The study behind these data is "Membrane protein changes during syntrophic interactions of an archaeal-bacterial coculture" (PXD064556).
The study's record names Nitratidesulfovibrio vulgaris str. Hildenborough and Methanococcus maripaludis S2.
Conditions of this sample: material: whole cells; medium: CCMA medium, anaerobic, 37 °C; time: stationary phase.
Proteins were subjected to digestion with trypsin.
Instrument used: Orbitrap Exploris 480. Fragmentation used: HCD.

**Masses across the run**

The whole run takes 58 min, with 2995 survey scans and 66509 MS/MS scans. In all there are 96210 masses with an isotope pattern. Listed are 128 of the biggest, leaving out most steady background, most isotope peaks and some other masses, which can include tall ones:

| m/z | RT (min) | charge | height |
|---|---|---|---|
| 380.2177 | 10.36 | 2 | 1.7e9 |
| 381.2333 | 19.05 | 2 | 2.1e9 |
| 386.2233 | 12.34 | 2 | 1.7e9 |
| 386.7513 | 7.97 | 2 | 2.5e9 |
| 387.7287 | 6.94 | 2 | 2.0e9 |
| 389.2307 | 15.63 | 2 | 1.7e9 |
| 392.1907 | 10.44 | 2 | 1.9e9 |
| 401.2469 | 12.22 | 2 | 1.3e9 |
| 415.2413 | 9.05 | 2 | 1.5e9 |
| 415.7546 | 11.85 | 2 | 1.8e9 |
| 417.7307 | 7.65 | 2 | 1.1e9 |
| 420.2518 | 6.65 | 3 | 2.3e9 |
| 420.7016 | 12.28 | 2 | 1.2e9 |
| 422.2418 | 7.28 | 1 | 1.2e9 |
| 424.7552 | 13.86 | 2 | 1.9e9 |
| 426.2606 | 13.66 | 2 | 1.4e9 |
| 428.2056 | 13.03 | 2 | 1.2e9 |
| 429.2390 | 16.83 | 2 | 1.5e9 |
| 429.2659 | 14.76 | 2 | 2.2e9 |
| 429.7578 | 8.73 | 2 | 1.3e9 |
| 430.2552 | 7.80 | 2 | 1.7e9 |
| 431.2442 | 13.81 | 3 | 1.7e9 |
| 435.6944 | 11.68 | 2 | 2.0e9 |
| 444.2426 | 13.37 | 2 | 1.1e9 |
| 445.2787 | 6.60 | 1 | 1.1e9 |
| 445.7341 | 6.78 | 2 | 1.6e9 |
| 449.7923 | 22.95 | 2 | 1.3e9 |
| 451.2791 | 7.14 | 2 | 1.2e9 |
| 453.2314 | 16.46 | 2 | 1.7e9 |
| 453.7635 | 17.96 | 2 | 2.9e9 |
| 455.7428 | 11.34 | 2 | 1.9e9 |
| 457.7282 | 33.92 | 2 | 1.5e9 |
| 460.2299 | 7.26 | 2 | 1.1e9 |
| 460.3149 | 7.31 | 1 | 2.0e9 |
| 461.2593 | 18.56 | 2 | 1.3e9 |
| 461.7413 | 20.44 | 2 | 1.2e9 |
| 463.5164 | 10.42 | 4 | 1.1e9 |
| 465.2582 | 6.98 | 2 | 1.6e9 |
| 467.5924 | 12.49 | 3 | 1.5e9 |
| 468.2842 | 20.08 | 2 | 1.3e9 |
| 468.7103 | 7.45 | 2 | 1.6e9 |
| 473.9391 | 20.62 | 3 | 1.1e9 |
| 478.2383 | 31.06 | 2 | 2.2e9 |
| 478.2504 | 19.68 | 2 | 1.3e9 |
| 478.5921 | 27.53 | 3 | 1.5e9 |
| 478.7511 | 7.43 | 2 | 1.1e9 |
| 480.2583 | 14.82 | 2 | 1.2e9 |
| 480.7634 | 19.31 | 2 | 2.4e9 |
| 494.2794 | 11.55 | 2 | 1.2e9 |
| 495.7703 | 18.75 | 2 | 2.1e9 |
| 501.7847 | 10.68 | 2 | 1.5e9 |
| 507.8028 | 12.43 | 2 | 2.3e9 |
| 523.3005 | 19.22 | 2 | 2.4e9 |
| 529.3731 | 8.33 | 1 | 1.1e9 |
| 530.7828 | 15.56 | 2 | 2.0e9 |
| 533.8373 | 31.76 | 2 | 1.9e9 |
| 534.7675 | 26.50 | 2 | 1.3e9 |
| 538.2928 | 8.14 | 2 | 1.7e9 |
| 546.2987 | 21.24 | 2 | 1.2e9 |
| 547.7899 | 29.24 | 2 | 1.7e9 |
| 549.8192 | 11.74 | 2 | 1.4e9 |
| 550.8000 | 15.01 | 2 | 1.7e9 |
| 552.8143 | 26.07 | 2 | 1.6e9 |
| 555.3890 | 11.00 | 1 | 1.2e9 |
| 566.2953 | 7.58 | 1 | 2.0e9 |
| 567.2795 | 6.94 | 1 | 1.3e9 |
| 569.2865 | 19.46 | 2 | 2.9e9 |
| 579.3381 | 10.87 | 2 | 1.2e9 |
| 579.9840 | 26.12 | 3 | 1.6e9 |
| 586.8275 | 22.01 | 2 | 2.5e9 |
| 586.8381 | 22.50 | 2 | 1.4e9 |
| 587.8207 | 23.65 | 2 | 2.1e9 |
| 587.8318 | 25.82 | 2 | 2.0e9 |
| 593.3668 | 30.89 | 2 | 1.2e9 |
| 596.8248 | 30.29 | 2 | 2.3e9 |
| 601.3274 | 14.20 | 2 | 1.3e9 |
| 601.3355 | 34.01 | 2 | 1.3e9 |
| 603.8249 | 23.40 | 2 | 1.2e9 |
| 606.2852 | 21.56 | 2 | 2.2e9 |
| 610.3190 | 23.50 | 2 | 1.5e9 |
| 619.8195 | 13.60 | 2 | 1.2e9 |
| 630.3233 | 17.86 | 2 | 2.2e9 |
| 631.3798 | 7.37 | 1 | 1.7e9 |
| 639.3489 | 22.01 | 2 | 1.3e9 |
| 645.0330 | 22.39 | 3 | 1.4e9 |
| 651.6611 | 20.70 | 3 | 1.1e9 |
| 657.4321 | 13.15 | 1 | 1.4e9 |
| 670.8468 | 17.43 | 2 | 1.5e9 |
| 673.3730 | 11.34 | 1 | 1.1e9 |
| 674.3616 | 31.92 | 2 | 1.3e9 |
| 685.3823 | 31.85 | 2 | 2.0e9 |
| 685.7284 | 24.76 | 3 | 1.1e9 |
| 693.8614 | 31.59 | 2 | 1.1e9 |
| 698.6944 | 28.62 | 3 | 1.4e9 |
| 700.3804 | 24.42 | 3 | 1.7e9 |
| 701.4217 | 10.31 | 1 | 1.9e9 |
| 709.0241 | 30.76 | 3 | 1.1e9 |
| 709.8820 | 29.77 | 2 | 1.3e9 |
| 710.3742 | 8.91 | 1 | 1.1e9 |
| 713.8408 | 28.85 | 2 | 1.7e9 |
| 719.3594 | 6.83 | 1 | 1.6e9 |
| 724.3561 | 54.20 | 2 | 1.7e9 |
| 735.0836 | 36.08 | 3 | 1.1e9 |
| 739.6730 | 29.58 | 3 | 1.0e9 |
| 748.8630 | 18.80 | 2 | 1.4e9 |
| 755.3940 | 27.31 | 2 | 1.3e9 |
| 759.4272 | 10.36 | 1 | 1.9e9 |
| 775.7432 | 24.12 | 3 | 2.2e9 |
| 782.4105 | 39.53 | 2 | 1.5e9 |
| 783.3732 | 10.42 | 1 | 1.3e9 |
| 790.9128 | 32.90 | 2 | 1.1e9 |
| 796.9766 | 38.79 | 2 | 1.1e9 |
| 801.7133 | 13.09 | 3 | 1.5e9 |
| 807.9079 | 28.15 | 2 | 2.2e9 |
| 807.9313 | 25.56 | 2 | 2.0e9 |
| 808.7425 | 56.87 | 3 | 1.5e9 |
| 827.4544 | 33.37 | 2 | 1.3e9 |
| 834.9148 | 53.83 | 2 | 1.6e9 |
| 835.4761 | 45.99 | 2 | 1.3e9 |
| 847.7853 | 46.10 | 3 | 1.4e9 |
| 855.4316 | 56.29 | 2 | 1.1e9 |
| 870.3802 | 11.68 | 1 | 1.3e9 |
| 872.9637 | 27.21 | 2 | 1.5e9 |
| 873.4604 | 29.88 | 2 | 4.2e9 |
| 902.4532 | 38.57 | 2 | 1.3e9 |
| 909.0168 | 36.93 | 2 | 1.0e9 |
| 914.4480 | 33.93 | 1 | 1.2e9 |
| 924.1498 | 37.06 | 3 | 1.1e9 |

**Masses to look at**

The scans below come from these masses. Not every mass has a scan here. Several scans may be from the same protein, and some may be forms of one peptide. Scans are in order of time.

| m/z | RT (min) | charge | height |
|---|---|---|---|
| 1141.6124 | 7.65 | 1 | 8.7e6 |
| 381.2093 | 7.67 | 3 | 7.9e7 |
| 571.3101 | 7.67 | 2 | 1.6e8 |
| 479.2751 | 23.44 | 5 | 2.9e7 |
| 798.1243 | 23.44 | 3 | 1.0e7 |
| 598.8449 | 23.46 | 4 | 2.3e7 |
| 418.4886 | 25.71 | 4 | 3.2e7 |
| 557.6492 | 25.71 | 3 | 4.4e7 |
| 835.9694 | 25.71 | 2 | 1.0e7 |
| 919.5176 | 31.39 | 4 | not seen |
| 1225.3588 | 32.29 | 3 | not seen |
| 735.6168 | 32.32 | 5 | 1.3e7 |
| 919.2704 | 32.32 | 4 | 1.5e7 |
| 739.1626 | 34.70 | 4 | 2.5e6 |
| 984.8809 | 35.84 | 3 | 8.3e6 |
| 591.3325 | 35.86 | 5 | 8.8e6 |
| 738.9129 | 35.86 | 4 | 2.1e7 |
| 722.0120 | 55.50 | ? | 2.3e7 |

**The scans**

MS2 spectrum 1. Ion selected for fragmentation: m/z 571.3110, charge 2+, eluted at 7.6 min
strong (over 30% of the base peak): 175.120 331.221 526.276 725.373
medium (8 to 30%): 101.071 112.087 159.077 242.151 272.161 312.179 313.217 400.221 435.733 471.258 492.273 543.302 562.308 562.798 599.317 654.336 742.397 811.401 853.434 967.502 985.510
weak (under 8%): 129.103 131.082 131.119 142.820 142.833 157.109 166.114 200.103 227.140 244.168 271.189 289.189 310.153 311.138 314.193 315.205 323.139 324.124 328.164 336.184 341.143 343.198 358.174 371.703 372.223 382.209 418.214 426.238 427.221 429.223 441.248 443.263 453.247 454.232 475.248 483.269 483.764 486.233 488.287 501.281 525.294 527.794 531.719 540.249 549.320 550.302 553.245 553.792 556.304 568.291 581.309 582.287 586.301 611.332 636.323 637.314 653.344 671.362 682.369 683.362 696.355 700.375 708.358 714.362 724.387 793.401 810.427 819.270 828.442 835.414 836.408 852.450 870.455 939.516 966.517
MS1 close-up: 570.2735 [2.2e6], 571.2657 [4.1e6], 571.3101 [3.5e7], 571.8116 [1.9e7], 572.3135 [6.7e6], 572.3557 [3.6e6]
Peaks accounted for:
101.071,immonium Q
112.087,immonium R-NH3
131.082,a(2)
157.109,y(1)-H2O
159.077,b(2)
175.120,y(1)
200.103,int(QA)
242.151,int(LQ)
244.168,a(3)
272.161,b(3)
314.193,y(2)-NH3
328.164,int(QAQ)
331.221,y(2)
336.184,y(5)²⁺
371.703,y(6)²⁺
372.223,a(4)
382.209,b(4)-H2O
400.221,b(4)
427.221,y(7)-NH3²⁺
429.223,y(3)-NH3
435.733,y(7)²⁺
441.248,int(LQAQ)
443.263,a(5)
453.247,b(5)-H2O
454.232,b(5)-NH3
471.258,b(5)
475.248,b(9)-H2O²⁺
483.269,y(8)-H2O²⁺
483.764,y(8)-NH3²⁺
492.273,y(8)²⁺
525.294,y(4)-H2O
526.276,y(4)-NH3
527.794,y(9)²⁺
543.302,y(4)
562.308,parent-H2O²⁺
562.798,parent-NH3²⁺
581.309,b(6)-H2O
582.287,b(6)-NH3
599.317,b(6)
654.336,y(5)-NH3
671.362,y(5)
724.387,y(6)-H2O
725.373,y(6)-NH3
742.397,y(6)
811.401,b(8)
852.450,y(7)-H2O
853.434,y(7)-NH3
870.455,y(7)
966.517,y(8)-NH3
967.502,b(9)
First choice: SALQAQPDRR
ID confidence: confident

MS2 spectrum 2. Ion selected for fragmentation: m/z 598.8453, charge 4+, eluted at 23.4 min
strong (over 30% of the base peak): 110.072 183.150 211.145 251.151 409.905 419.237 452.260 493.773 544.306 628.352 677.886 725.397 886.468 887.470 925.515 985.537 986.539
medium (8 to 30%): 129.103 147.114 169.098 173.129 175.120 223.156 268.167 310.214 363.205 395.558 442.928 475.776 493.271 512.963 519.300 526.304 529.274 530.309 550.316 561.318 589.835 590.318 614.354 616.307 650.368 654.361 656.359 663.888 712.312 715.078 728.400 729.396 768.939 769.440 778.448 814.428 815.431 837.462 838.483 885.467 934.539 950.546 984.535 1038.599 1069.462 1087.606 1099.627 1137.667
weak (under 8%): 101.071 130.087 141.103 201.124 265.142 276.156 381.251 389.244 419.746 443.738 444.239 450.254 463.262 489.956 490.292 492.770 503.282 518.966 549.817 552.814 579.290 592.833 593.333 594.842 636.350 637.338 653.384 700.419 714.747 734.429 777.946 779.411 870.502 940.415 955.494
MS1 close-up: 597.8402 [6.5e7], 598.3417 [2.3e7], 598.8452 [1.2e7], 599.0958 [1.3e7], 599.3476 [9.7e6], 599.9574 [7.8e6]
Peaks accounted for:
101.071,immonium Q
110.072,immonium H
129.103,y(1)-H2O
130.087,y(1)-NH3
141.103,int(PA-CO)
147.114,y(1)
169.098,int(PA)
173.129,int(LS-CO)
201.124,int(LS)
223.156,a(2)
251.151,b(2)
268.167,int(PAV)
276.156,y(2)
363.205,y(6)²⁺
381.251,int(PAVL)
389.244,y(3)
395.558,b(10)³⁺
419.237,b(11)³⁺
419.746,y(7)²⁺
452.260,b(12)³⁺
463.262,y(8)²⁺
475.776,b(8)²⁺
489.956,b(13)³⁺
490.292,b(13)³⁺+i
518.966,b(14)³⁺
519.300,b(14)³⁺+i
526.304,y(4)
544.306,b(9)²⁺
592.833,b(10)²⁺
593.333,b(10)²⁺+i
628.352,b(11)²⁺
636.350,y(5)-H2O
637.338,y(5)-NH3
653.384,y(12)²⁺
654.361,y(5)
677.886,b(12)²⁺
714.747,y(19)³⁺
715.078,y(19)³⁺+i
725.397,y(6)
734.429,b(13)²⁺
768.939,b(14)-H2O²⁺
769.440,b(14)-H2O²⁺+i
777.946,b(14)²⁺
778.448,b(14)²⁺+i
838.483,y(7)
925.515,y(8)
950.546,b(8)
1038.599,y(9)
1087.606,b(9)
1137.667,y(10)
First choice: HIITTRVEHPAVLSLAQHLEK
ID confidence: confident

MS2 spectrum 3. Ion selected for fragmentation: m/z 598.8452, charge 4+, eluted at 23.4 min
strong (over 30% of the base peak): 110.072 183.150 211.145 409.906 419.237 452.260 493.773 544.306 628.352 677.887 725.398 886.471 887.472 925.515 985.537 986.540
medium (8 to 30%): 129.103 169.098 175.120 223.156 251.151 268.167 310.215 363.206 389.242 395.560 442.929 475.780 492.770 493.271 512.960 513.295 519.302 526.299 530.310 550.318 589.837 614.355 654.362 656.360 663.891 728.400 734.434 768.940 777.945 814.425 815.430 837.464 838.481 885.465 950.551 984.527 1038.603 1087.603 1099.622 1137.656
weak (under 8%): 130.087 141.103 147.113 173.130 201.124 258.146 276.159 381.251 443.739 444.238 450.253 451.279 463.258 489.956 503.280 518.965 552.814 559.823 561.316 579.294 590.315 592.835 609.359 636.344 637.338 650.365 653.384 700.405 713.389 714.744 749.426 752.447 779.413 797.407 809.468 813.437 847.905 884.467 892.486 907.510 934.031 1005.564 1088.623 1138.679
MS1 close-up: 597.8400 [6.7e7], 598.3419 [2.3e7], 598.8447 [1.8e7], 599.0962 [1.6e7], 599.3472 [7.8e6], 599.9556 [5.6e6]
The same precursor as scan 2 and at about the same time. Recurring here: that scan's y(6)²⁺, y(7), y(8), y(8)²⁺, y(9), y(10), y(12)²⁺ and y(19)³⁺.
Peaks accounted for:
110.072,immonium H
129.103,y(1)-H2O
130.087,y(1)-NH3
141.103,int(PA-CO)
147.113,y(1)
169.098,int(PA)
173.130,int(LS-CO)
201.124,int(LS)
223.156,a(2)
251.151,b(2)
258.146,y(2)-H2O
268.167,int(PAV)
276.159,y(2)
363.206,y(6)²⁺
381.251,int(PAVL)
389.242,y(3)
395.560,b(10)³⁺
419.237,b(11)³⁺
452.260,b(12)³⁺
463.258,y(8)²⁺
475.780,b(8)²⁺
489.956,b(13)³⁺
518.965,b(14)³⁺
519.302,b(14)³⁺+i
526.299,y(4)
544.306,b(9)²⁺
592.835,b(10)²⁺
628.352,b(11)²⁺
636.344,y(5)-H2O
637.338,y(5)-NH3
653.384,y(12)²⁺
654.362,y(5)
677.887,b(12)²⁺
713.389,y(13)-NH3²⁺
714.744,y(19)³⁺
725.398,y(6)
734.434,b(13)²⁺
749.426,b(20)³⁺
752.447,y(20)³⁺
768.940,b(14)-H2O²⁺
777.945,b(14)²⁺
838.481,y(7)
907.510,y(8)-H2O
925.515,y(8)
934.031,b(17)²⁺
950.551,b(8)
1038.603,y(9)
1087.603,b(9)
1137.656,y(10)
First choice: HIITTRVEHPAVLSLAQHLEK
ID confidence: confident

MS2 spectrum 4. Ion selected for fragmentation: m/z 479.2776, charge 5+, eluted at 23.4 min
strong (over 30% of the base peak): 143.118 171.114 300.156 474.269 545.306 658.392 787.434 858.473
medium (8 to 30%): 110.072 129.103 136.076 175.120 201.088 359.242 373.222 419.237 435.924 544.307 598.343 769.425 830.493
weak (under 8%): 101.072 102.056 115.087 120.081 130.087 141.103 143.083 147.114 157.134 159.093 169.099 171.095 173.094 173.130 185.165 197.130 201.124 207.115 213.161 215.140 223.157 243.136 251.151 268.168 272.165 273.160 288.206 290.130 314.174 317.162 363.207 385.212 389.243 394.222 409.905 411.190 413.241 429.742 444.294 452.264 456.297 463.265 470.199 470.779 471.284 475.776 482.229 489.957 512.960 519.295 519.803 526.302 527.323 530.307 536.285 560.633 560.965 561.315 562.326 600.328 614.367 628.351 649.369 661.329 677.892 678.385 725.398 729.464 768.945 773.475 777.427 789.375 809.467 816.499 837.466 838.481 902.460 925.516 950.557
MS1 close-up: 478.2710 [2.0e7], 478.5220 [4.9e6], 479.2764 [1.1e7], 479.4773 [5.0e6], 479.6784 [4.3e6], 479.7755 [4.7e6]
The same neutral mass as scan 3, at another charge and at about the same time. Recurring here: that scan's y(1), y(3), y(4), y(6), y(6)²⁺, y(7), y(8) and y(8)²⁺.
Peaks accounted for:
101.072,immonium Q
102.056,immonium E
110.072,immonium H
129.103,y(1)-H2O
130.087,y(1)-NH3
147.114,y(1)
223.157,a(2)
251.151,b(2)
363.207,y(6)²⁺
389.243,y(3)
419.237,b(11)³⁺
435.924,y(12)³⁺
452.264,b(12)³⁺
463.265,y(8)²⁺
475.776,b(8)²⁺
489.957,b(13)³⁺
519.803,y(9)²⁺
526.302,y(4)
544.307,b(9)²⁺
628.351,b(11)²⁺
677.892,b(12)²⁺
725.398,y(6)
768.945,b(14)-H2O²⁺
769.425,b(14)-NH3²⁺
777.427,y(14)-H2O²⁺
838.481,y(7)
925.516,y(8)
950.557,b(8)
First choice: HIITTRVEHPAVLSLAQHLEK
ID confidence: confident
Apparently also in the isolation window: FHNYVQLYPTR [z=3] - y(1) 175.120, y(3) 373.222, y(4) 536.285, y(5) 649.369, b(6) 789.375, b(7) 902.460

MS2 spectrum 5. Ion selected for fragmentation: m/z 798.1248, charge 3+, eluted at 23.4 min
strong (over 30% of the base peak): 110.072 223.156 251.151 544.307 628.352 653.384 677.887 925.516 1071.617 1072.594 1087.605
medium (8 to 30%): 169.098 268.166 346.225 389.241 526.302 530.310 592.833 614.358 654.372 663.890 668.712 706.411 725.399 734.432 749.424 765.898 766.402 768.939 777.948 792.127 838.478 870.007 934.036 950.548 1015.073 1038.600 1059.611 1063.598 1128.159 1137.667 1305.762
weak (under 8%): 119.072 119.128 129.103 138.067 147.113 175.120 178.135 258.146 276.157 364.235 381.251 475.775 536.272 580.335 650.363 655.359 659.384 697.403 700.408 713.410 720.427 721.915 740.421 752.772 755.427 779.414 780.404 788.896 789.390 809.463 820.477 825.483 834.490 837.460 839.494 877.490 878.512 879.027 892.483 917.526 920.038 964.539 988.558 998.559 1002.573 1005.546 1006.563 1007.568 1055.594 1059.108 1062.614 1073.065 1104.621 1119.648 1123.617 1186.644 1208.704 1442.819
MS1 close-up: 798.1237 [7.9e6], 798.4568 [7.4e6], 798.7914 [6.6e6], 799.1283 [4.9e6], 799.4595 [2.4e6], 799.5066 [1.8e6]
The same neutral mass as scan 2, at another charge and at about the same time. The peaks in common include that scan's y(3), y(4), y(6), y(7), y(8), y(9), y(10) and y(12)²⁺.
Peaks accounted for:
110.072,immonium H
129.103,y(1)-H2O
147.113,y(1)
169.098,int(PA)
223.156,a(2)
251.151,b(2)
258.146,y(2)-H2O
268.166,int(PAV)
276.157,y(2)
346.225,b(3)-H2O
364.235,b(3)
381.251,int(PAVL)
389.241,y(3)
475.775,b(8)²⁺
526.302,y(4)
544.307,b(9)²⁺
592.833,b(10)²⁺
628.352,b(11)²⁺
653.384,y(12)²⁺
677.887,b(12)²⁺
721.915,y(13)²⁺
725.399,y(6)
734.432,b(13)²⁺
768.939,b(14)-H2O²⁺
777.948,b(14)²⁺
792.127,parent-H2O³⁺
820.477,y(7)-H2O
825.483,b(15)-H2O²⁺
834.490,b(15)²⁺
838.478,y(7)
870.007,b(16)²⁺
925.516,y(8)
934.036,b(17)²⁺
950.548,b(8)
964.539,y(17)²⁺
1002.573,b(18)²⁺
1006.563,y(18)-NH3²⁺
1015.073,y(18)²⁺
1038.600,y(9)
1059.108,b(19)²⁺
1059.611,a(9)
1062.614,y(19)-H2O²⁺
1071.617,y(19)²⁺
1087.605,b(9)
1119.648,y(10)-H2O
1128.159,y(20)²⁺
1137.667,y(10)
1208.704,y(11)
1305.762,y(12)
1442.819,y(13)
First choice: HIITTRVEHPAVLSLAQHLEK
ID confidence: confident

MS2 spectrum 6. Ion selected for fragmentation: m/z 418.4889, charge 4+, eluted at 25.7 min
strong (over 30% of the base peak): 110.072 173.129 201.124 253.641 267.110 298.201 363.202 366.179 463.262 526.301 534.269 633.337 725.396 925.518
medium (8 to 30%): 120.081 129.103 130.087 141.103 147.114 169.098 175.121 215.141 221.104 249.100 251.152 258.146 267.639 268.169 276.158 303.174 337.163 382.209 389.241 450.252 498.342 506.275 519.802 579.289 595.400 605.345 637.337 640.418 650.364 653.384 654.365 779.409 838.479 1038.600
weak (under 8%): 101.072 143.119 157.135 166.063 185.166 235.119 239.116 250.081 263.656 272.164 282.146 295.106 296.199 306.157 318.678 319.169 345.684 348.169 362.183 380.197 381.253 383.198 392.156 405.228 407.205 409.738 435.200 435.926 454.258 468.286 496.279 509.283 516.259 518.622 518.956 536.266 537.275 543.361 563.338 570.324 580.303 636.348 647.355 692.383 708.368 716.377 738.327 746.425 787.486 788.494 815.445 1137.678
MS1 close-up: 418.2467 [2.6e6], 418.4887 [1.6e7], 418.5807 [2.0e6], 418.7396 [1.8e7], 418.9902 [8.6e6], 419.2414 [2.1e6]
Relative to scan 4, this peptide measures about 721.43 Da lighter. Recurring here: that scan's y(4), y(6), y(6)²⁺, y(7), y(8), y(8)²⁺, y(9)²⁺ and y(12)³⁺. Moved by the same mass, divided by the ion's charge: scan 4's b(11)²⁺ to 267.639 (b(5)²⁺ here).
Peaks accounted for:
101.072,immonium Q
110.072,immonium H
129.103,y(1)-H2O
130.087,y(1)-NH3
141.103,int(PA-CO)
147.114,y(1)
169.098,int(PA)
201.124,a(2)
235.119,int(HP)
239.116,int(EH-CO)
249.100,int(EH-H2O)
251.152,int(HL)
258.146,y(2)-H2O
263.656,y(4)²⁺
267.110,int(EH)
267.639,b(5)²⁺
268.169,int(PAV)
272.164,int(SLA)
276.158,y(2)
306.157,int(HPA)
318.678,y(5)-H2O²⁺
319.169,y(5)-NH3²⁺
337.163,int(AQH)
348.169,b(3)-H2O
362.183,int(HLE-H2O)
363.202,y(6)²⁺
366.179,b(3)
380.197,int(HLE)
381.253,int(PAVL)
389.241,y(3)
405.228,int(HPAV)
435.200,int(EHPA)
435.926,y(12)³⁺
450.252,int(LAQH)
454.258,y(8)-H2O²⁺
463.262,y(8)²⁺
468.286,int(PAVLS)
506.275,a(5)
516.259,b(5)-H2O
519.802,y(9)²⁺
526.301,y(4)
534.269,b(5)
605.345,a(6)
633.337,b(6)
636.348,y(5)-H2O
637.337,y(5)-NH3
653.384,y(12)²⁺
654.365,y(5)
708.368,y(6)-NH3
725.396,y(6)
746.425,b(7)
815.445,b(8)-H2O
838.479,y(7)
925.518,y(8)
1038.600,y(9)
1137.678,y(10)
First choice: VEHPAVLSLAQHLEK
ID confidence: confident

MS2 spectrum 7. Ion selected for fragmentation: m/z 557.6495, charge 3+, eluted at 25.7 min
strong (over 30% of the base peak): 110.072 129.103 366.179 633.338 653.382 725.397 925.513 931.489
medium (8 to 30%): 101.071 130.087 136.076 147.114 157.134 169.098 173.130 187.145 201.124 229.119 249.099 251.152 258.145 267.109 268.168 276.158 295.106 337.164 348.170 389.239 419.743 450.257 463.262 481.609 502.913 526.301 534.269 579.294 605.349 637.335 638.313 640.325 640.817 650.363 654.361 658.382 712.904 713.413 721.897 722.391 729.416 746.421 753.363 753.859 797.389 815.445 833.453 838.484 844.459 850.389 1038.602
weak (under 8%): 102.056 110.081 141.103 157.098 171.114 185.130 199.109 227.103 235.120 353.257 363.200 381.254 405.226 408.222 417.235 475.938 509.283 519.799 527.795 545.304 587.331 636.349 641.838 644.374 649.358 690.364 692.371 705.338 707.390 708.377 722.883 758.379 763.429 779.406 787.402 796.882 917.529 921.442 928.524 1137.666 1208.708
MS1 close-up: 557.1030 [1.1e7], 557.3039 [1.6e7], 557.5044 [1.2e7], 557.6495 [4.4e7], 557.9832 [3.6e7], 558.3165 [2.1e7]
Same neutral mass as scan 6, in a different charge state and at about the same time. The peaks in common include that scan's y(6)²⁺, y(7), y(8), y(8)²⁺, y(9), y(9)²⁺, y(10) and y(12)²⁺.
Peaks accounted for:
101.071,immonium Q
102.056,immonium E
110.072,immonium H
129.103,y(1)-H2O
130.087,y(1)-NH3
141.103,int(PA-CO)
147.114,y(1)
157.134,int(LA-CO)
169.098,int(PA)
171.114,int(AV)
185.130,int(LA)
201.124,a(2)
229.119,b(2)
235.120,int(HP)
249.099,int(EH-H2O)
251.152,int(HL)
258.145,y(2)-H2O
267.109,int(EH)
268.168,int(PAV)
276.158,y(2)
337.164,int(AQH)
348.170,b(3)-H2O
363.200,y(6)²⁺
366.179,b(3)
381.254,int(PAVL)
389.239,y(3)
405.226,int(HPAV)
408.222,b(8)-H2O²⁺
417.235,b(8)²⁺
419.743,y(7)²⁺
463.262,y(8)²⁺
481.609,y(13)³⁺
509.283,b(10)²⁺
519.799,y(9)²⁺
526.301,y(4)
534.269,b(5)
633.338,b(6)
636.349,y(5)-H2O
637.335,y(5)-NH3
644.374,y(12)-H2O²⁺
653.382,y(12)²⁺
654.361,y(5)
707.390,y(6)-H2O
708.377,y(6)-NH3
712.904,y(13)-H2O²⁺
725.397,y(6)
746.421,b(7)
815.445,b(8)-H2O
833.453,b(8)
838.484,y(7)
925.513,y(8)
928.524,b(9)-H2O
1038.602,y(9)
1137.666,y(10)
1208.708,y(11)
First choice: VEHPAVLSLAQHLEK
ID confidence: confident

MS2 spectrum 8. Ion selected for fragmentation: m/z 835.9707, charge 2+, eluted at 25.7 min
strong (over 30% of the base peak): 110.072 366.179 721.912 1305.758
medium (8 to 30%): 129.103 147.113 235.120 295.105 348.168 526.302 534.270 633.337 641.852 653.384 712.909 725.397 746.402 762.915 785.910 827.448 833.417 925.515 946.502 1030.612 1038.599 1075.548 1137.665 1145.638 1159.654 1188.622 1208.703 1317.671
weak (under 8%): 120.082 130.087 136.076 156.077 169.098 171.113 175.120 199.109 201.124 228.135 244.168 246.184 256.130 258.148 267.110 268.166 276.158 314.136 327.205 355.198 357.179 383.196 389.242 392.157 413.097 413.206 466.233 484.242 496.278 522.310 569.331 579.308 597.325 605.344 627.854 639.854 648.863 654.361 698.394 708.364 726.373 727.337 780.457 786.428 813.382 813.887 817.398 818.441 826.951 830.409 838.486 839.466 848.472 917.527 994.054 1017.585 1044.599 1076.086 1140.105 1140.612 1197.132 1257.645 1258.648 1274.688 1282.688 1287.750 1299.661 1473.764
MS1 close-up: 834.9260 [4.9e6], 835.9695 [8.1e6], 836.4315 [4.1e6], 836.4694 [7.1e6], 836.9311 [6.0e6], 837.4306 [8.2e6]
Same neutral mass as scan 7, at another charge and at about the same time. The peaks in common include that scan's y(5), y(6), y(7), y(8), y(9), y(10), y(11) and y(12)²⁺.
Peaks accounted for:
110.072,immonium H
129.103,y(1)-H2O
130.087,y(1)-NH3
147.113,y(1)
169.098,int(PA)
171.113,int(AV)
201.124,a(2)
235.120,int(HP)
258.148,y(2)-H2O
267.110,int(EH)
268.166,int(PAV)
276.158,y(2)
348.168,b(3)-H2O
366.179,b(3)
389.242,y(3)
526.302,y(4)
534.270,b(5)
569.331,y(10)²⁺
605.344,a(6)
633.337,b(6)
641.852,b(12)²⁺
653.384,y(12)²⁺
654.361,y(5)
698.394,b(13)²⁺
708.364,y(6)-NH3
712.909,y(13)-H2O²⁺
721.912,y(13)²⁺
725.397,y(6)
762.915,b(14)²⁺
786.428,y(14)²⁺
827.448,parent-NH3²⁺
838.486,y(7)
925.515,y(8)
1017.585,b(10)
1038.599,y(9)
1137.665,y(10)
1145.638,b(11)
1208.703,y(11)
1282.688,b(12)
1287.750,y(12)-H2O
1305.758,y(12)
First choice: VEHPAVLSLAQHLEK
ID confidence: confident
Apparently also in the isolation window: TPGVEIEISGGGSGNGIK [z=2] - b(2) 199.109, b(3) 256.130, b(4) 355.198, b(5) 484.242, b(6) 597.325, b(7) 726.373, y(10) 833.417, y(11) 946.502, y(12) 1075.548, y(13) 1188.622, y(14) 1317.671, y(16) 1473.764

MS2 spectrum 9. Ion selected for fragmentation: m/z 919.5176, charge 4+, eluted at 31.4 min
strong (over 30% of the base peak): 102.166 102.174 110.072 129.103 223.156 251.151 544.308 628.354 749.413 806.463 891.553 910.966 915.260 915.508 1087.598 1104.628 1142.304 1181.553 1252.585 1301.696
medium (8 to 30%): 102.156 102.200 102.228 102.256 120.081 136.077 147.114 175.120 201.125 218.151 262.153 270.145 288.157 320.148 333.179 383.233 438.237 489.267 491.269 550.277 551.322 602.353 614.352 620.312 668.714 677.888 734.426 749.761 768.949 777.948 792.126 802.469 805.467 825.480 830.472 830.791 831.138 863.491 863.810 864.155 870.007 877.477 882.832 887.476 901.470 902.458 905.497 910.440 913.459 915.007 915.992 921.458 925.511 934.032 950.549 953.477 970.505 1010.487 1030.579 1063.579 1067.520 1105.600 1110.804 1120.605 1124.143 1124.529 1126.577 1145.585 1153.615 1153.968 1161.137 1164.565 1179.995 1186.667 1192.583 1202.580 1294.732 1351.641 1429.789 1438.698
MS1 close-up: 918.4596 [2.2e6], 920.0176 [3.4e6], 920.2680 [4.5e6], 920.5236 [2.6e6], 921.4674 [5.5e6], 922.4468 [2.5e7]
Relative to scan 5, this peptide measures about 1282.69 Da heavier. Shared peaks include scan 5's b(9)²⁺, b(11)²⁺, b(12)²⁺, b(13)²⁺, b(14)²⁺, b(16)²⁺, b(17)²⁺ and y(1). Shifted by that mass, divided by the ion's charge: scan 5's y(12)²⁺ to 1294.732 (y(25)²⁺ here).
Peaks accounted for:
110.072,immonium H
129.103,y(1)-H2O
147.114,y(1)
201.125,y(2)-NH3
218.151,y(2)
223.156,a(2)
251.151,b(2)
333.179,y(3)
489.267,y(5)
544.308,b(9)²⁺
602.353,y(6)
628.354,b(11)²⁺
668.714,b(18)³⁺
677.888,b(12)²⁺
734.426,b(13)²⁺
749.413,b(20)³⁺
768.949,b(14)-H2O²⁺
777.948,b(14)²⁺
792.126,b(21)³⁺
802.469,y(8)
825.480,b(15)-H2O²⁺
830.472,b(22)³⁺
831.138,y(24)³⁺
863.491,y(25)³⁺
870.007,b(16)²⁺
915.007,parent-H2O⁴⁺
915.260,parent-NH3⁴⁺
915.508,parent-NH3⁴⁺+i
925.511,b(25)³⁺
934.032,b(17)²⁺
950.549,b(8)
1030.579,y(10)
1087.598,b(9)
1142.304,y(32)³⁺
1161.137,y(22)²⁺
1179.995,y(33)³⁺
1186.667,y(12)
1294.732,y(25)²⁺
1301.696,y(13)
1429.789,y(14)
First choice: HIITTRVEHPAVLSLAQHLEKN(+0.98)GVEVSLLGVDAK
ID confidence: confident

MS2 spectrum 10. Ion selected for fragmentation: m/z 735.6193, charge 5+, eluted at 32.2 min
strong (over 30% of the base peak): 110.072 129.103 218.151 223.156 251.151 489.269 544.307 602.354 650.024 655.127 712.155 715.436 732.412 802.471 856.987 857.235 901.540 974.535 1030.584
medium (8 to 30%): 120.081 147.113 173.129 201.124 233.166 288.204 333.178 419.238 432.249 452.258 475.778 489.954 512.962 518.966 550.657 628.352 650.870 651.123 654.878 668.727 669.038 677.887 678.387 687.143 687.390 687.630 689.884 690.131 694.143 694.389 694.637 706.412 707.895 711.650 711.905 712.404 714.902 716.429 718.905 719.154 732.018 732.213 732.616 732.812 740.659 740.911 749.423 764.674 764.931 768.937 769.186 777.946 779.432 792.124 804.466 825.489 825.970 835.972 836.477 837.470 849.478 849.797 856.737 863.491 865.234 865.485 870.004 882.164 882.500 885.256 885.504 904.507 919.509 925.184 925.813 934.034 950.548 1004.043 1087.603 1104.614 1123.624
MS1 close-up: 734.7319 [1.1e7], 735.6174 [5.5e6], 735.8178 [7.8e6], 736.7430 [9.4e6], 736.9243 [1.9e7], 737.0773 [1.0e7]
Compared with scan 9, the neutral mass is about 0.98 Da lighter. The peaks in common include that scan's b(21)³⁺, y(1), y(2), y(3), y(5), y(6), y(8) and y(10). Shifted by that mass, divided by the ion's charge: that scan's b(25)³⁺ to 925.184.
Peaks accounted for:
110.072,immonium H
129.103,y(1)-H2O
147.113,y(1)
201.124,y(2)-NH3
218.151,y(2)
223.156,a(2)
251.151,b(2)
333.178,y(3)
419.238,b(11)³⁺
432.249,y(4)
452.258,b(12)³⁺
475.778,b(8)²⁺
489.269,y(5)
489.954,b(13)³⁺
518.966,b(14)³⁺
544.307,b(9)²⁺
602.354,y(6)
628.352,b(11)²⁺
677.887,b(12)²⁺
678.387,b(12)²⁺+i
706.412,b(19)³⁺
714.902,y(14)²⁺
715.436,y(7)
732.018,parent-H2O⁵⁺
732.213,parent-NH3⁵⁺
732.412,parent-NH3⁵⁺+i
732.616,parent-NH3⁵⁺+2i
732.812,parent-NH3⁵⁺+3i
749.423,b(20)³⁺
768.937,b(14)-H2O²⁺
777.946,b(14)²⁺
779.432,y(15)²⁺
792.124,b(21)³⁺
802.471,y(8)
825.489,b(15)-H2O²⁺
825.970,b(15)-NH3²⁺
835.972,y(16)²⁺
836.477,y(16)²⁺+i
870.004,b(16)²⁺
882.164,b(24)³⁺
882.500,b(24)³⁺+i
901.540,y(9)
904.507,y(17)²⁺
925.184,b(25)³⁺
934.034,b(17)²⁺
950.548,b(8)
1004.043,y(19)²⁺
1030.584,y(10)
1087.603,b(9)
1123.624,b(20)²⁺
First choice: HIITTRVEHPAVLSLAQHLEKNGVEVSLLGVDAK
ID confidence: confident

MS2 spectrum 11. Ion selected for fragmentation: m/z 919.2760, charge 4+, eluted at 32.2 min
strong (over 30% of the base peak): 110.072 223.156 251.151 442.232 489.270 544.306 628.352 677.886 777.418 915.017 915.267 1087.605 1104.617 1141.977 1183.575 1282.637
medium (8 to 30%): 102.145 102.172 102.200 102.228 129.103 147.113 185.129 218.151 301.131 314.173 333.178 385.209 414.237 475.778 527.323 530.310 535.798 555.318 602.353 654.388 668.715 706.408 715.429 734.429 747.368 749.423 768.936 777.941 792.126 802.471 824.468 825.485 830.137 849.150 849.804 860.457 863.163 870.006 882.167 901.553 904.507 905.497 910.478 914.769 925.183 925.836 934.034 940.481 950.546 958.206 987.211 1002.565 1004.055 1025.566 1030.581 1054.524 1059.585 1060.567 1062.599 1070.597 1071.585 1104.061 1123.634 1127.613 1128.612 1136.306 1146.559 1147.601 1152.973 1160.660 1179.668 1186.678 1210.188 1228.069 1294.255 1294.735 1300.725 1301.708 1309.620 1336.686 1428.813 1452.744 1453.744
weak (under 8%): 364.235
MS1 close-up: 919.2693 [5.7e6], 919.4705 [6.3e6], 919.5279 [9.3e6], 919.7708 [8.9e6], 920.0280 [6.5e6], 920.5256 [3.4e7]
The same neutral mass as scan 10, in a different charge state and at about the same time. Shared peaks include that scan's y(2), y(3), y(5), y(6), y(8), y(10), y(17)²⁺ and y(19)²⁺.
Peaks accounted for:
110.072,immonium H
129.103,y(1)-H2O
147.113,y(1)
218.151,y(2)
223.156,a(2)
251.151,b(2)
333.178,y(3)
364.235,b(3)
414.237,y(4)-H2O
475.778,b(8)²⁺
489.270,y(5)
535.798,b(9)-NH3²⁺
544.306,b(9)²⁺
602.353,y(6)
628.352,b(11)²⁺
668.715,b(18)³⁺
677.886,b(12)²⁺
706.408,b(19)³⁺
734.429,b(13)²⁺
749.423,b(20)³⁺
768.936,b(14)-H2O²⁺
777.941,b(14)²⁺
792.126,b(21)³⁺
802.471,y(8)
825.485,b(15)-H2O²⁺
830.137,b(22)³⁺
849.150,b(23)³⁺
863.163,y(25)³⁺
870.006,b(16)²⁺
882.167,b(24)³⁺
904.507,y(17)²⁺
914.769,parent-H2O⁴⁺
915.017,parent-NH3⁴⁺
915.267,parent-NH3⁴⁺+i
925.183,b(25)³⁺
934.034,b(17)²⁺
950.546,b(8)
958.206,b(26)³⁺
987.211,b(27)³⁺
1002.565,b(18)²⁺
1004.055,y(19)²⁺
1030.581,y(10)
1062.599,b(29)³⁺
1070.597,y(30)³⁺
1087.605,b(9)
1123.634,b(20)²⁺
1141.977,y(32)³⁺
1152.973,b(32)³⁺
1160.660,y(22)²⁺
1179.668,y(33)³⁺
1186.678,y(12)
1210.188,y(23)²⁺
1300.725,y(13)
1428.813,y(14)
First choice: HIITTRVEHPAVLSLAQHLEKNGVEVSLLGVDAK
ID confidence: confident
Apparently also in the isolation window: IAEAGIVENYPGFESIK [z=2] - b(2) 185.129, b(3) 314.173, b(4) 385.209, b(5) 442.232, b(6) 555.318, b(7) 654.388, y(7) 777.418, y(8) 940.481, y(9) 1054.524, y(10) 1183.575, y(11) 1282.637, y(13) 1452.744

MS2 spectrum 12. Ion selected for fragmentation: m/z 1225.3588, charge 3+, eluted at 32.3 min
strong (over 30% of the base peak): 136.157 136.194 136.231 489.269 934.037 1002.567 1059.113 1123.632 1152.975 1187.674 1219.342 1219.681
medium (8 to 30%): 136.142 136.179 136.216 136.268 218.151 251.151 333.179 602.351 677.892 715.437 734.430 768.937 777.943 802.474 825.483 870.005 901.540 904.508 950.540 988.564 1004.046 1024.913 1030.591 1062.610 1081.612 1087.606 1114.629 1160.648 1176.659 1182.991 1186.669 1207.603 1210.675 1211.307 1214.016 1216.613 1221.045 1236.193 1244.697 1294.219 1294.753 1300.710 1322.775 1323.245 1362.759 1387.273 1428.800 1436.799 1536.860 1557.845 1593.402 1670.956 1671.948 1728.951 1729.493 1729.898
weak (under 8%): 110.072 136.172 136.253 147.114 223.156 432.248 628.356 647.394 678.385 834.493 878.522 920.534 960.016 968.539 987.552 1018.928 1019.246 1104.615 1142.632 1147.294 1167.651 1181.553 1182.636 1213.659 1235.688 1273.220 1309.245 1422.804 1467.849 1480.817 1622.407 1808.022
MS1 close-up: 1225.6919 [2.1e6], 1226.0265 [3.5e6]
The same neutral mass as scan 10, at another charge and at about the same time. Shared peaks include that scan's y(5), y(6), y(7), y(8), y(9), y(10), y(17)²⁺ and y(19)²⁺.
Peaks accounted for:
110.072,immonium H
147.114,y(1)
218.151,y(2)
223.156,a(2)
251.151,b(2)
333.179,y(3)
432.248,y(4)
489.269,y(5)
602.351,y(6)
628.356,b(11)²⁺
677.892,b(12)²⁺
715.437,y(7)
734.430,b(13)²⁺
768.937,b(14)-H2O²⁺
777.943,b(14)²⁺
802.474,y(8)
825.483,b(15)-H2O²⁺
834.493,b(15)²⁺
870.005,b(16)²⁺
901.540,y(9)
904.508,y(17)²⁺
934.037,b(17)²⁺
950.540,b(8)
960.016,y(18)-NH3²⁺
968.539,y(18)²⁺
1002.567,b(18)²⁺
1004.046,y(19)²⁺
1030.591,y(10)
1059.113,b(19)²⁺
1087.606,b(9)
1114.629,b(20)-H2O²⁺
1123.632,b(20)²⁺
1160.648,y(22)²⁺
1167.651,b(10)-NH3
1186.669,y(12)
1187.674,b(21)²⁺
1219.342,parent-H2O³⁺
1219.681,parent-NH3³⁺
1235.688,b(22)-H2O²⁺
1236.193,b(22)-NH3²⁺
1244.697,b(22)²⁺
1273.220,b(23)²⁺
1294.219,y(25)²⁺
1300.710,y(13)
1362.759,y(26)²⁺
1387.273,b(25)²⁺
1428.800,y(14)
1436.799,b(26)²⁺
1467.849,b(13)
1536.860,b(28)²⁺
1557.845,y(15)
1593.402,b(29)²⁺
1670.956,y(16)
1728.951,b(32)²⁺
1808.022,y(17)
First choice: HIITTRVEHPAVLSLAQHLEKNGVEVSLLGVDAK
ID confidence: confident

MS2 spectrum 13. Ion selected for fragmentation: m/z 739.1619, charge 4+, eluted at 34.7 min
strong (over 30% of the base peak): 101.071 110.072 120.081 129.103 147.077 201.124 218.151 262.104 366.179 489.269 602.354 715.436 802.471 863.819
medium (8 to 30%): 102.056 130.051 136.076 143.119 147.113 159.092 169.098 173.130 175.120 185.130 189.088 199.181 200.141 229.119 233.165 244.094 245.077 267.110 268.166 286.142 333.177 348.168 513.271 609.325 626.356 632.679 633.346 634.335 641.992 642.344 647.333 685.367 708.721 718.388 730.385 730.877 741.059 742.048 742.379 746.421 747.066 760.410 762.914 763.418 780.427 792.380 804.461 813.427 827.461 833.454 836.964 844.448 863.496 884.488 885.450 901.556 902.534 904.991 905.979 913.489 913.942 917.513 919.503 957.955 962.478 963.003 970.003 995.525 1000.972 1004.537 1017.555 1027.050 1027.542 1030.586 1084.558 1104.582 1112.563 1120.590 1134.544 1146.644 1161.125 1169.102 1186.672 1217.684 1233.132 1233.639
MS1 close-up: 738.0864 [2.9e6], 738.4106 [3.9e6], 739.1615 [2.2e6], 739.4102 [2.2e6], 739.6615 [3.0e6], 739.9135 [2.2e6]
Relative to scan 9, the neutral mass is about 721.42 Da lighter. The peaks in common include scan 9's y(2), y(3), y(5), y(6), y(8), y(10), y(12) and y(25)³⁺. Moved by the same mass: scan 9's b(8) to 229.119 (b(2) here), b(9) to 366.179 (b(3) here).
Peaks accounted for:
101.071,immonium Q
102.056,immonium E
110.072,immonium H
129.103,y(1)-H2O
147.113,y(1)
169.098,int(PA)
185.130,int(LA)
200.141,y(2)-H2O
201.124,a(2)
218.151,y(2)
229.119,b(2)
267.110,int(EH)
268.166,int(PAV)
286.142,int(GVE)
333.177,y(3)
348.168,b(3)-H2O
366.179,b(3)
489.269,y(5)
602.354,y(6)
633.346,b(6)
642.344,y(13)-H2O²⁺
715.436,y(7)
746.421,b(7)
747.066,b(21)³⁺
762.914,b(14)²⁺
763.418,b(14)²⁺+i
802.471,y(8)
827.461,y(16)-H2O²⁺
833.454,b(8)
863.496,y(25)³⁺
884.488,b(16)²⁺
904.991,y(17)²⁺
995.525,y(19)-H2O²⁺
1004.537,y(19)²⁺
1027.050,b(19)²⁺
1030.586,y(10)
1186.672,y(12)
First choice: VEHPAVLSLAQHLEKN(+0.98)GVEVSLLGVDAK
ID confidence: leaning
Lower-ranked matches: VEHPAVLSLAQ(+0.98)HLEKNGVEVSLLGVDAK (doubtful)

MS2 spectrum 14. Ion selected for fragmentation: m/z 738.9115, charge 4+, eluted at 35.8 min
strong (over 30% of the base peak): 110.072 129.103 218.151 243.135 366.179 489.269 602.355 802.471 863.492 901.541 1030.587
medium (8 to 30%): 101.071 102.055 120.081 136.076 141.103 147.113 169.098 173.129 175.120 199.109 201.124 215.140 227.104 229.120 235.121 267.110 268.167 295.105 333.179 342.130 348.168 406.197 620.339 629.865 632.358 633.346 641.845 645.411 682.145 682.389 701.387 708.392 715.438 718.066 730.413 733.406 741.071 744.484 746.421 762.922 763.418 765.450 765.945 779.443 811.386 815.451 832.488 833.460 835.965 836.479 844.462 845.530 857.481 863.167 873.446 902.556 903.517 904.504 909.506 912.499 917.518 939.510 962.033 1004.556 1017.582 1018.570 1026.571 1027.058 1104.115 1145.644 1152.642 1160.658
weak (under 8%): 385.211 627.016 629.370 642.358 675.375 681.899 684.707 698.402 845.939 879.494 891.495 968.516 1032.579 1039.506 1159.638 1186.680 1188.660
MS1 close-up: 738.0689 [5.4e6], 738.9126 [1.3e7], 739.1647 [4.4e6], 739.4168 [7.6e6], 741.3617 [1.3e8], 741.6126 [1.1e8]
Relative to scan 12, this peptide measures about 721.44 Da lighter. Shared peaks include scan 12's y(6), y(7), y(8), y(9), y(10), y(12), y(17)²⁺ and y(22)²⁺. Moved by the same mass, divided by the ion's charge: that scan's b(13) to 746.421 (b(7) here), b(18)²⁺ to 641.845 (b(12)²⁺ here), b(19)²⁺ to 698.402 (b(13)²⁺ here), b(20)²⁺ to 762.922 (b(14)²⁺ here), b(23)²⁺ to 912.499 (b(17)²⁺ here).
Peaks accounted for:
101.071,immonium Q
102.055,immonium E
110.072,immonium H
129.103,y(1)-H2O
141.103,int(PA-CO)
147.113,y(1)
169.098,int(PA)
201.124,a(2)
215.140,int(LE-CO)
218.151,y(2)
229.120,b(2)
235.121,int(HP)
243.135,int(LE)
267.110,int(EH)
268.167,int(PAV)
333.179,y(3)
348.168,b(3)-H2O
366.179,b(3)
385.211,int(GVEV)
489.269,y(5)
602.355,y(6)
633.346,b(6)
641.845,b(12)²⁺
642.358,y(13)-NH3²⁺
684.707,b(19)³⁺
698.402,b(13)²⁺
715.438,y(7)
746.421,b(7)
762.922,b(14)²⁺
763.418,b(14)²⁺+i
779.443,y(15)²⁺
802.471,y(8)
815.451,b(8)-H2O
833.460,b(8)
835.965,y(16)²⁺
863.167,y(25)³⁺
901.541,y(9)
904.504,y(17)²⁺
912.499,b(17)²⁺
962.033,b(18)²⁺
1017.582,b(10)
1026.571,b(19)²⁺
1030.587,y(10)
1104.115,y(21)²⁺
1145.644,b(11)
1160.658,y(22)²⁺
1186.680,y(12)
First choice: VEHPAVLSLAQHLEKNGVEVSLLGVDAK
ID confidence: confident

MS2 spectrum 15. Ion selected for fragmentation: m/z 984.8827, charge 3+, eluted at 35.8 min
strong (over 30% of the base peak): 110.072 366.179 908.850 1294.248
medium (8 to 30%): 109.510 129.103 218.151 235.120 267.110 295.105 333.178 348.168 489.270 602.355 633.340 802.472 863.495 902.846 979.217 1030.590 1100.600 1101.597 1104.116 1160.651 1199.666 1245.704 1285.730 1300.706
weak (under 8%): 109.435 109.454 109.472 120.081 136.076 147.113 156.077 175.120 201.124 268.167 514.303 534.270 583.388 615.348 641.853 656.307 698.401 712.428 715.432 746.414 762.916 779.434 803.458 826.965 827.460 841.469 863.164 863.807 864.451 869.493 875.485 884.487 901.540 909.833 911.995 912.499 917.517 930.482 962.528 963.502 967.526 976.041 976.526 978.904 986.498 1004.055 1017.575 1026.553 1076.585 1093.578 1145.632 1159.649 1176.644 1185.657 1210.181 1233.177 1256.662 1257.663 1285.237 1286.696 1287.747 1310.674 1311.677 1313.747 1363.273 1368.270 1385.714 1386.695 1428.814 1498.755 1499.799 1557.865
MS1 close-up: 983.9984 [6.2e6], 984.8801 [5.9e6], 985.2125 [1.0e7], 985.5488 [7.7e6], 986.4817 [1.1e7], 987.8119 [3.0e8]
The same neutral mass as scan 14, in a different charge state and at about the same time. The peaks in common include scan 14's y(7), y(8), y(9), y(10), y(15)²⁺, y(21)²⁺, y(22)²⁺ and y(25)³⁺.
Peaks accounted for:
110.072,immonium H
129.103,y(1)-H2O
147.113,y(1)
201.124,a(2)
218.151,y(2)
235.120,int(HP)
267.110,int(EH)
268.167,int(PAV)
333.178,y(3)
348.168,b(3)-H2O
366.179,b(3)
489.270,y(5)
534.270,b(5)
602.355,y(6)
633.340,b(6)
641.853,b(12)²⁺
698.401,b(13)²⁺
715.432,y(7)
746.414,b(7)
762.916,b(14)²⁺
779.434,y(15)²⁺
802.472,y(8)
826.965,b(15)²⁺
827.460,y(16)-NH3²⁺
863.164,y(25)³⁺
863.495,y(25)³⁺+i
875.485,b(16)-NH3²⁺
901.540,y(9)
908.850,y(26)³⁺
912.499,b(17)²⁺
979.217,parent-NH3³⁺
1004.055,y(19)²⁺
1017.575,b(10)
1026.553,b(19)²⁺
1030.590,y(10)
1104.116,y(21)²⁺
1145.632,b(11)
1160.651,y(22)²⁺
1210.181,y(23)²⁺
1245.704,y(24)²⁺
1285.237,y(25)-H2O²⁺
1285.730,y(25)-NH3²⁺
1294.248,y(25)²⁺
1300.706,y(13)
1428.814,y(14)
1557.865,y(15)
First choice: VEHPAVLSLAQHLEKNGVEVSLLGVDAK
ID confidence: confident
Apparently also in the isolation window: KIDLIEYSEDVKQFIK [z=2] - b(5) 583.388, b(6) 712.428, b(8) 962.528, y(10) 1256.662

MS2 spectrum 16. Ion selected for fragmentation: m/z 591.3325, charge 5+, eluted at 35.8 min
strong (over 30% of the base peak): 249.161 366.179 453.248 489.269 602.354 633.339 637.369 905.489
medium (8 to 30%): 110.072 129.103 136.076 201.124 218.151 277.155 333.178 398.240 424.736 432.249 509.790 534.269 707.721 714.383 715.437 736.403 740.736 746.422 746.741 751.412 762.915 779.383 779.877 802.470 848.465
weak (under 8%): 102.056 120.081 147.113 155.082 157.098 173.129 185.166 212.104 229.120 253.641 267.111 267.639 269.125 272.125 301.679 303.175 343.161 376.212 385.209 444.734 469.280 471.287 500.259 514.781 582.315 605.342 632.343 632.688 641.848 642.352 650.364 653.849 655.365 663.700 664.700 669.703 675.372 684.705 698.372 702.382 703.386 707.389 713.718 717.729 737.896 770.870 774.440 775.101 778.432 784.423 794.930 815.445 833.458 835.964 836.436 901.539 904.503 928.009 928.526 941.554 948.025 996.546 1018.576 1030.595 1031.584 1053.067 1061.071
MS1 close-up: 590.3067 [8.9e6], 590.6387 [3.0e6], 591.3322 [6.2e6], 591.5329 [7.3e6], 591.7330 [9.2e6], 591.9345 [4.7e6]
Same neutral mass as scan 15, at another charge and at about the same time. Shared peaks include that scan's y(1), y(2), y(3), y(5), y(6), y(7), y(8) and y(9).
Peaks accounted for:
102.056,immonium E
110.072,immonium H
129.103,y(1)-H2O
147.113,y(1)
157.098,int(GV)
201.124,a(2)
218.151,y(2)
229.120,b(2)
267.111,int(EH)
267.639,b(5)²⁺
272.125,int(GVD)
301.679,y(6)²⁺
333.178,y(3)
343.161,int(GVDA)
366.179,b(3)
385.209,int(GVEV)
432.249,y(4)
489.269,y(5)
534.269,b(5)
602.354,y(6)
605.342,a(6)
633.339,b(6)
641.848,b(12)²⁺
642.352,y(13)-NH3²⁺
669.703,y(19)³⁺
684.705,b(19)³⁺
715.437,y(7)
717.729,b(20)³⁺
736.403,y(21)³⁺
746.422,b(7)
746.741,b(21)³⁺
762.915,b(14)²⁺
802.470,y(8)
815.445,b(8)-H2O
833.458,b(8)
901.539,y(9)
904.503,y(17)²⁺
928.526,b(9)-H2O
First choice: VEHPAVLSLAQHLEKNGVEVSLLGVDAK
ID confidence: confident

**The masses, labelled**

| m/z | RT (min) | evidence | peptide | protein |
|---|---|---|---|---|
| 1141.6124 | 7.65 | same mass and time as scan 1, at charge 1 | SALQAQPDRR | Cysteine desulfurase (Q72EB4) |
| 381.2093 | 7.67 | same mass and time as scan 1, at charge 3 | SALQAQPDRR | Cysteine desulfurase (Q72EB4) |
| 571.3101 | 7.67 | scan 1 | SALQAQPDRR | Cysteine desulfurase (Q72EB4) |
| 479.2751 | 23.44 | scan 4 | HIITTRVEHPAVLSLAQHLEK | Cysteine desulfurase (Q72EB4) |
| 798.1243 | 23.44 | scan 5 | HIITTRVEHPAVLSLAQHLEK | Cysteine desulfurase (Q72EB4) |
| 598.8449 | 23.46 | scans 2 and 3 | HIITTRVEHPAVLSLAQHLEK | Cysteine desulfurase (Q72EB4) |
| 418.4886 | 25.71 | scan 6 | VEHPAVLSLAQHLEK | Cysteine desulfurase (Q72EB4) |
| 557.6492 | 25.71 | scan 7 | VEHPAVLSLAQHLEK | Cysteine desulfurase (Q72EB4) |
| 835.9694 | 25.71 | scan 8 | VEHPAVLSLAQHLEK | Cysteine desulfurase (Q72EB4) |
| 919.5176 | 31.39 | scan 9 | HIITTRVEHPAVLSLAQHLEKN(+0.98)GVEVSLLGVDAK | Cysteine desulfurase (Q72EB4) |
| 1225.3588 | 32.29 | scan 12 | HIITTRVEHPAVLSLAQHLEKNGVEVSLLGVDAK | Cysteine desulfurase (Q72EB4) |
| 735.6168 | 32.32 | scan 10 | HIITTRVEHPAVLSLAQHLEKNGVEVSLLGVDAK | Cysteine desulfurase (Q72EB4) |
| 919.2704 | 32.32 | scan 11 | HIITTRVEHPAVLSLAQHLEKNGVEVSLLGVDAK | Cysteine desulfurase (Q72EB4) |
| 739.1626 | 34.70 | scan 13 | VEHPAVLSLAQHLEKN(+0.98)GVEVSLLGVDAK (site uncertain) | Cysteine desulfurase (Q72EB4) |
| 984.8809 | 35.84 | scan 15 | VEHPAVLSLAQHLEKNGVEVSLLGVDAK | Cysteine desulfurase (Q72EB4) |
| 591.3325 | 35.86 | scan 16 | VEHPAVLSLAQHLEKNGVEVSLLGVDAK | Cysteine desulfurase (Q72EB4) |
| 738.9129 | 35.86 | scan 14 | VEHPAVLSLAQHLEKNGVEVSLLGVDAK | Cysteine desulfurase (Q72EB4) |
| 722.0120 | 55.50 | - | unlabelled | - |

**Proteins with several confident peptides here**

- Scans 1, 2, 3, 4, 5, 6, 7, 8, 9, 10, 11, 12, 13, 14, 15 and 16: 5 peptides of Cysteine desulfurase (DVU_0664, Q72EB4, Nitratidesulfovibrio vulgaris). These scans cover residues 81-124 of its 394 residues.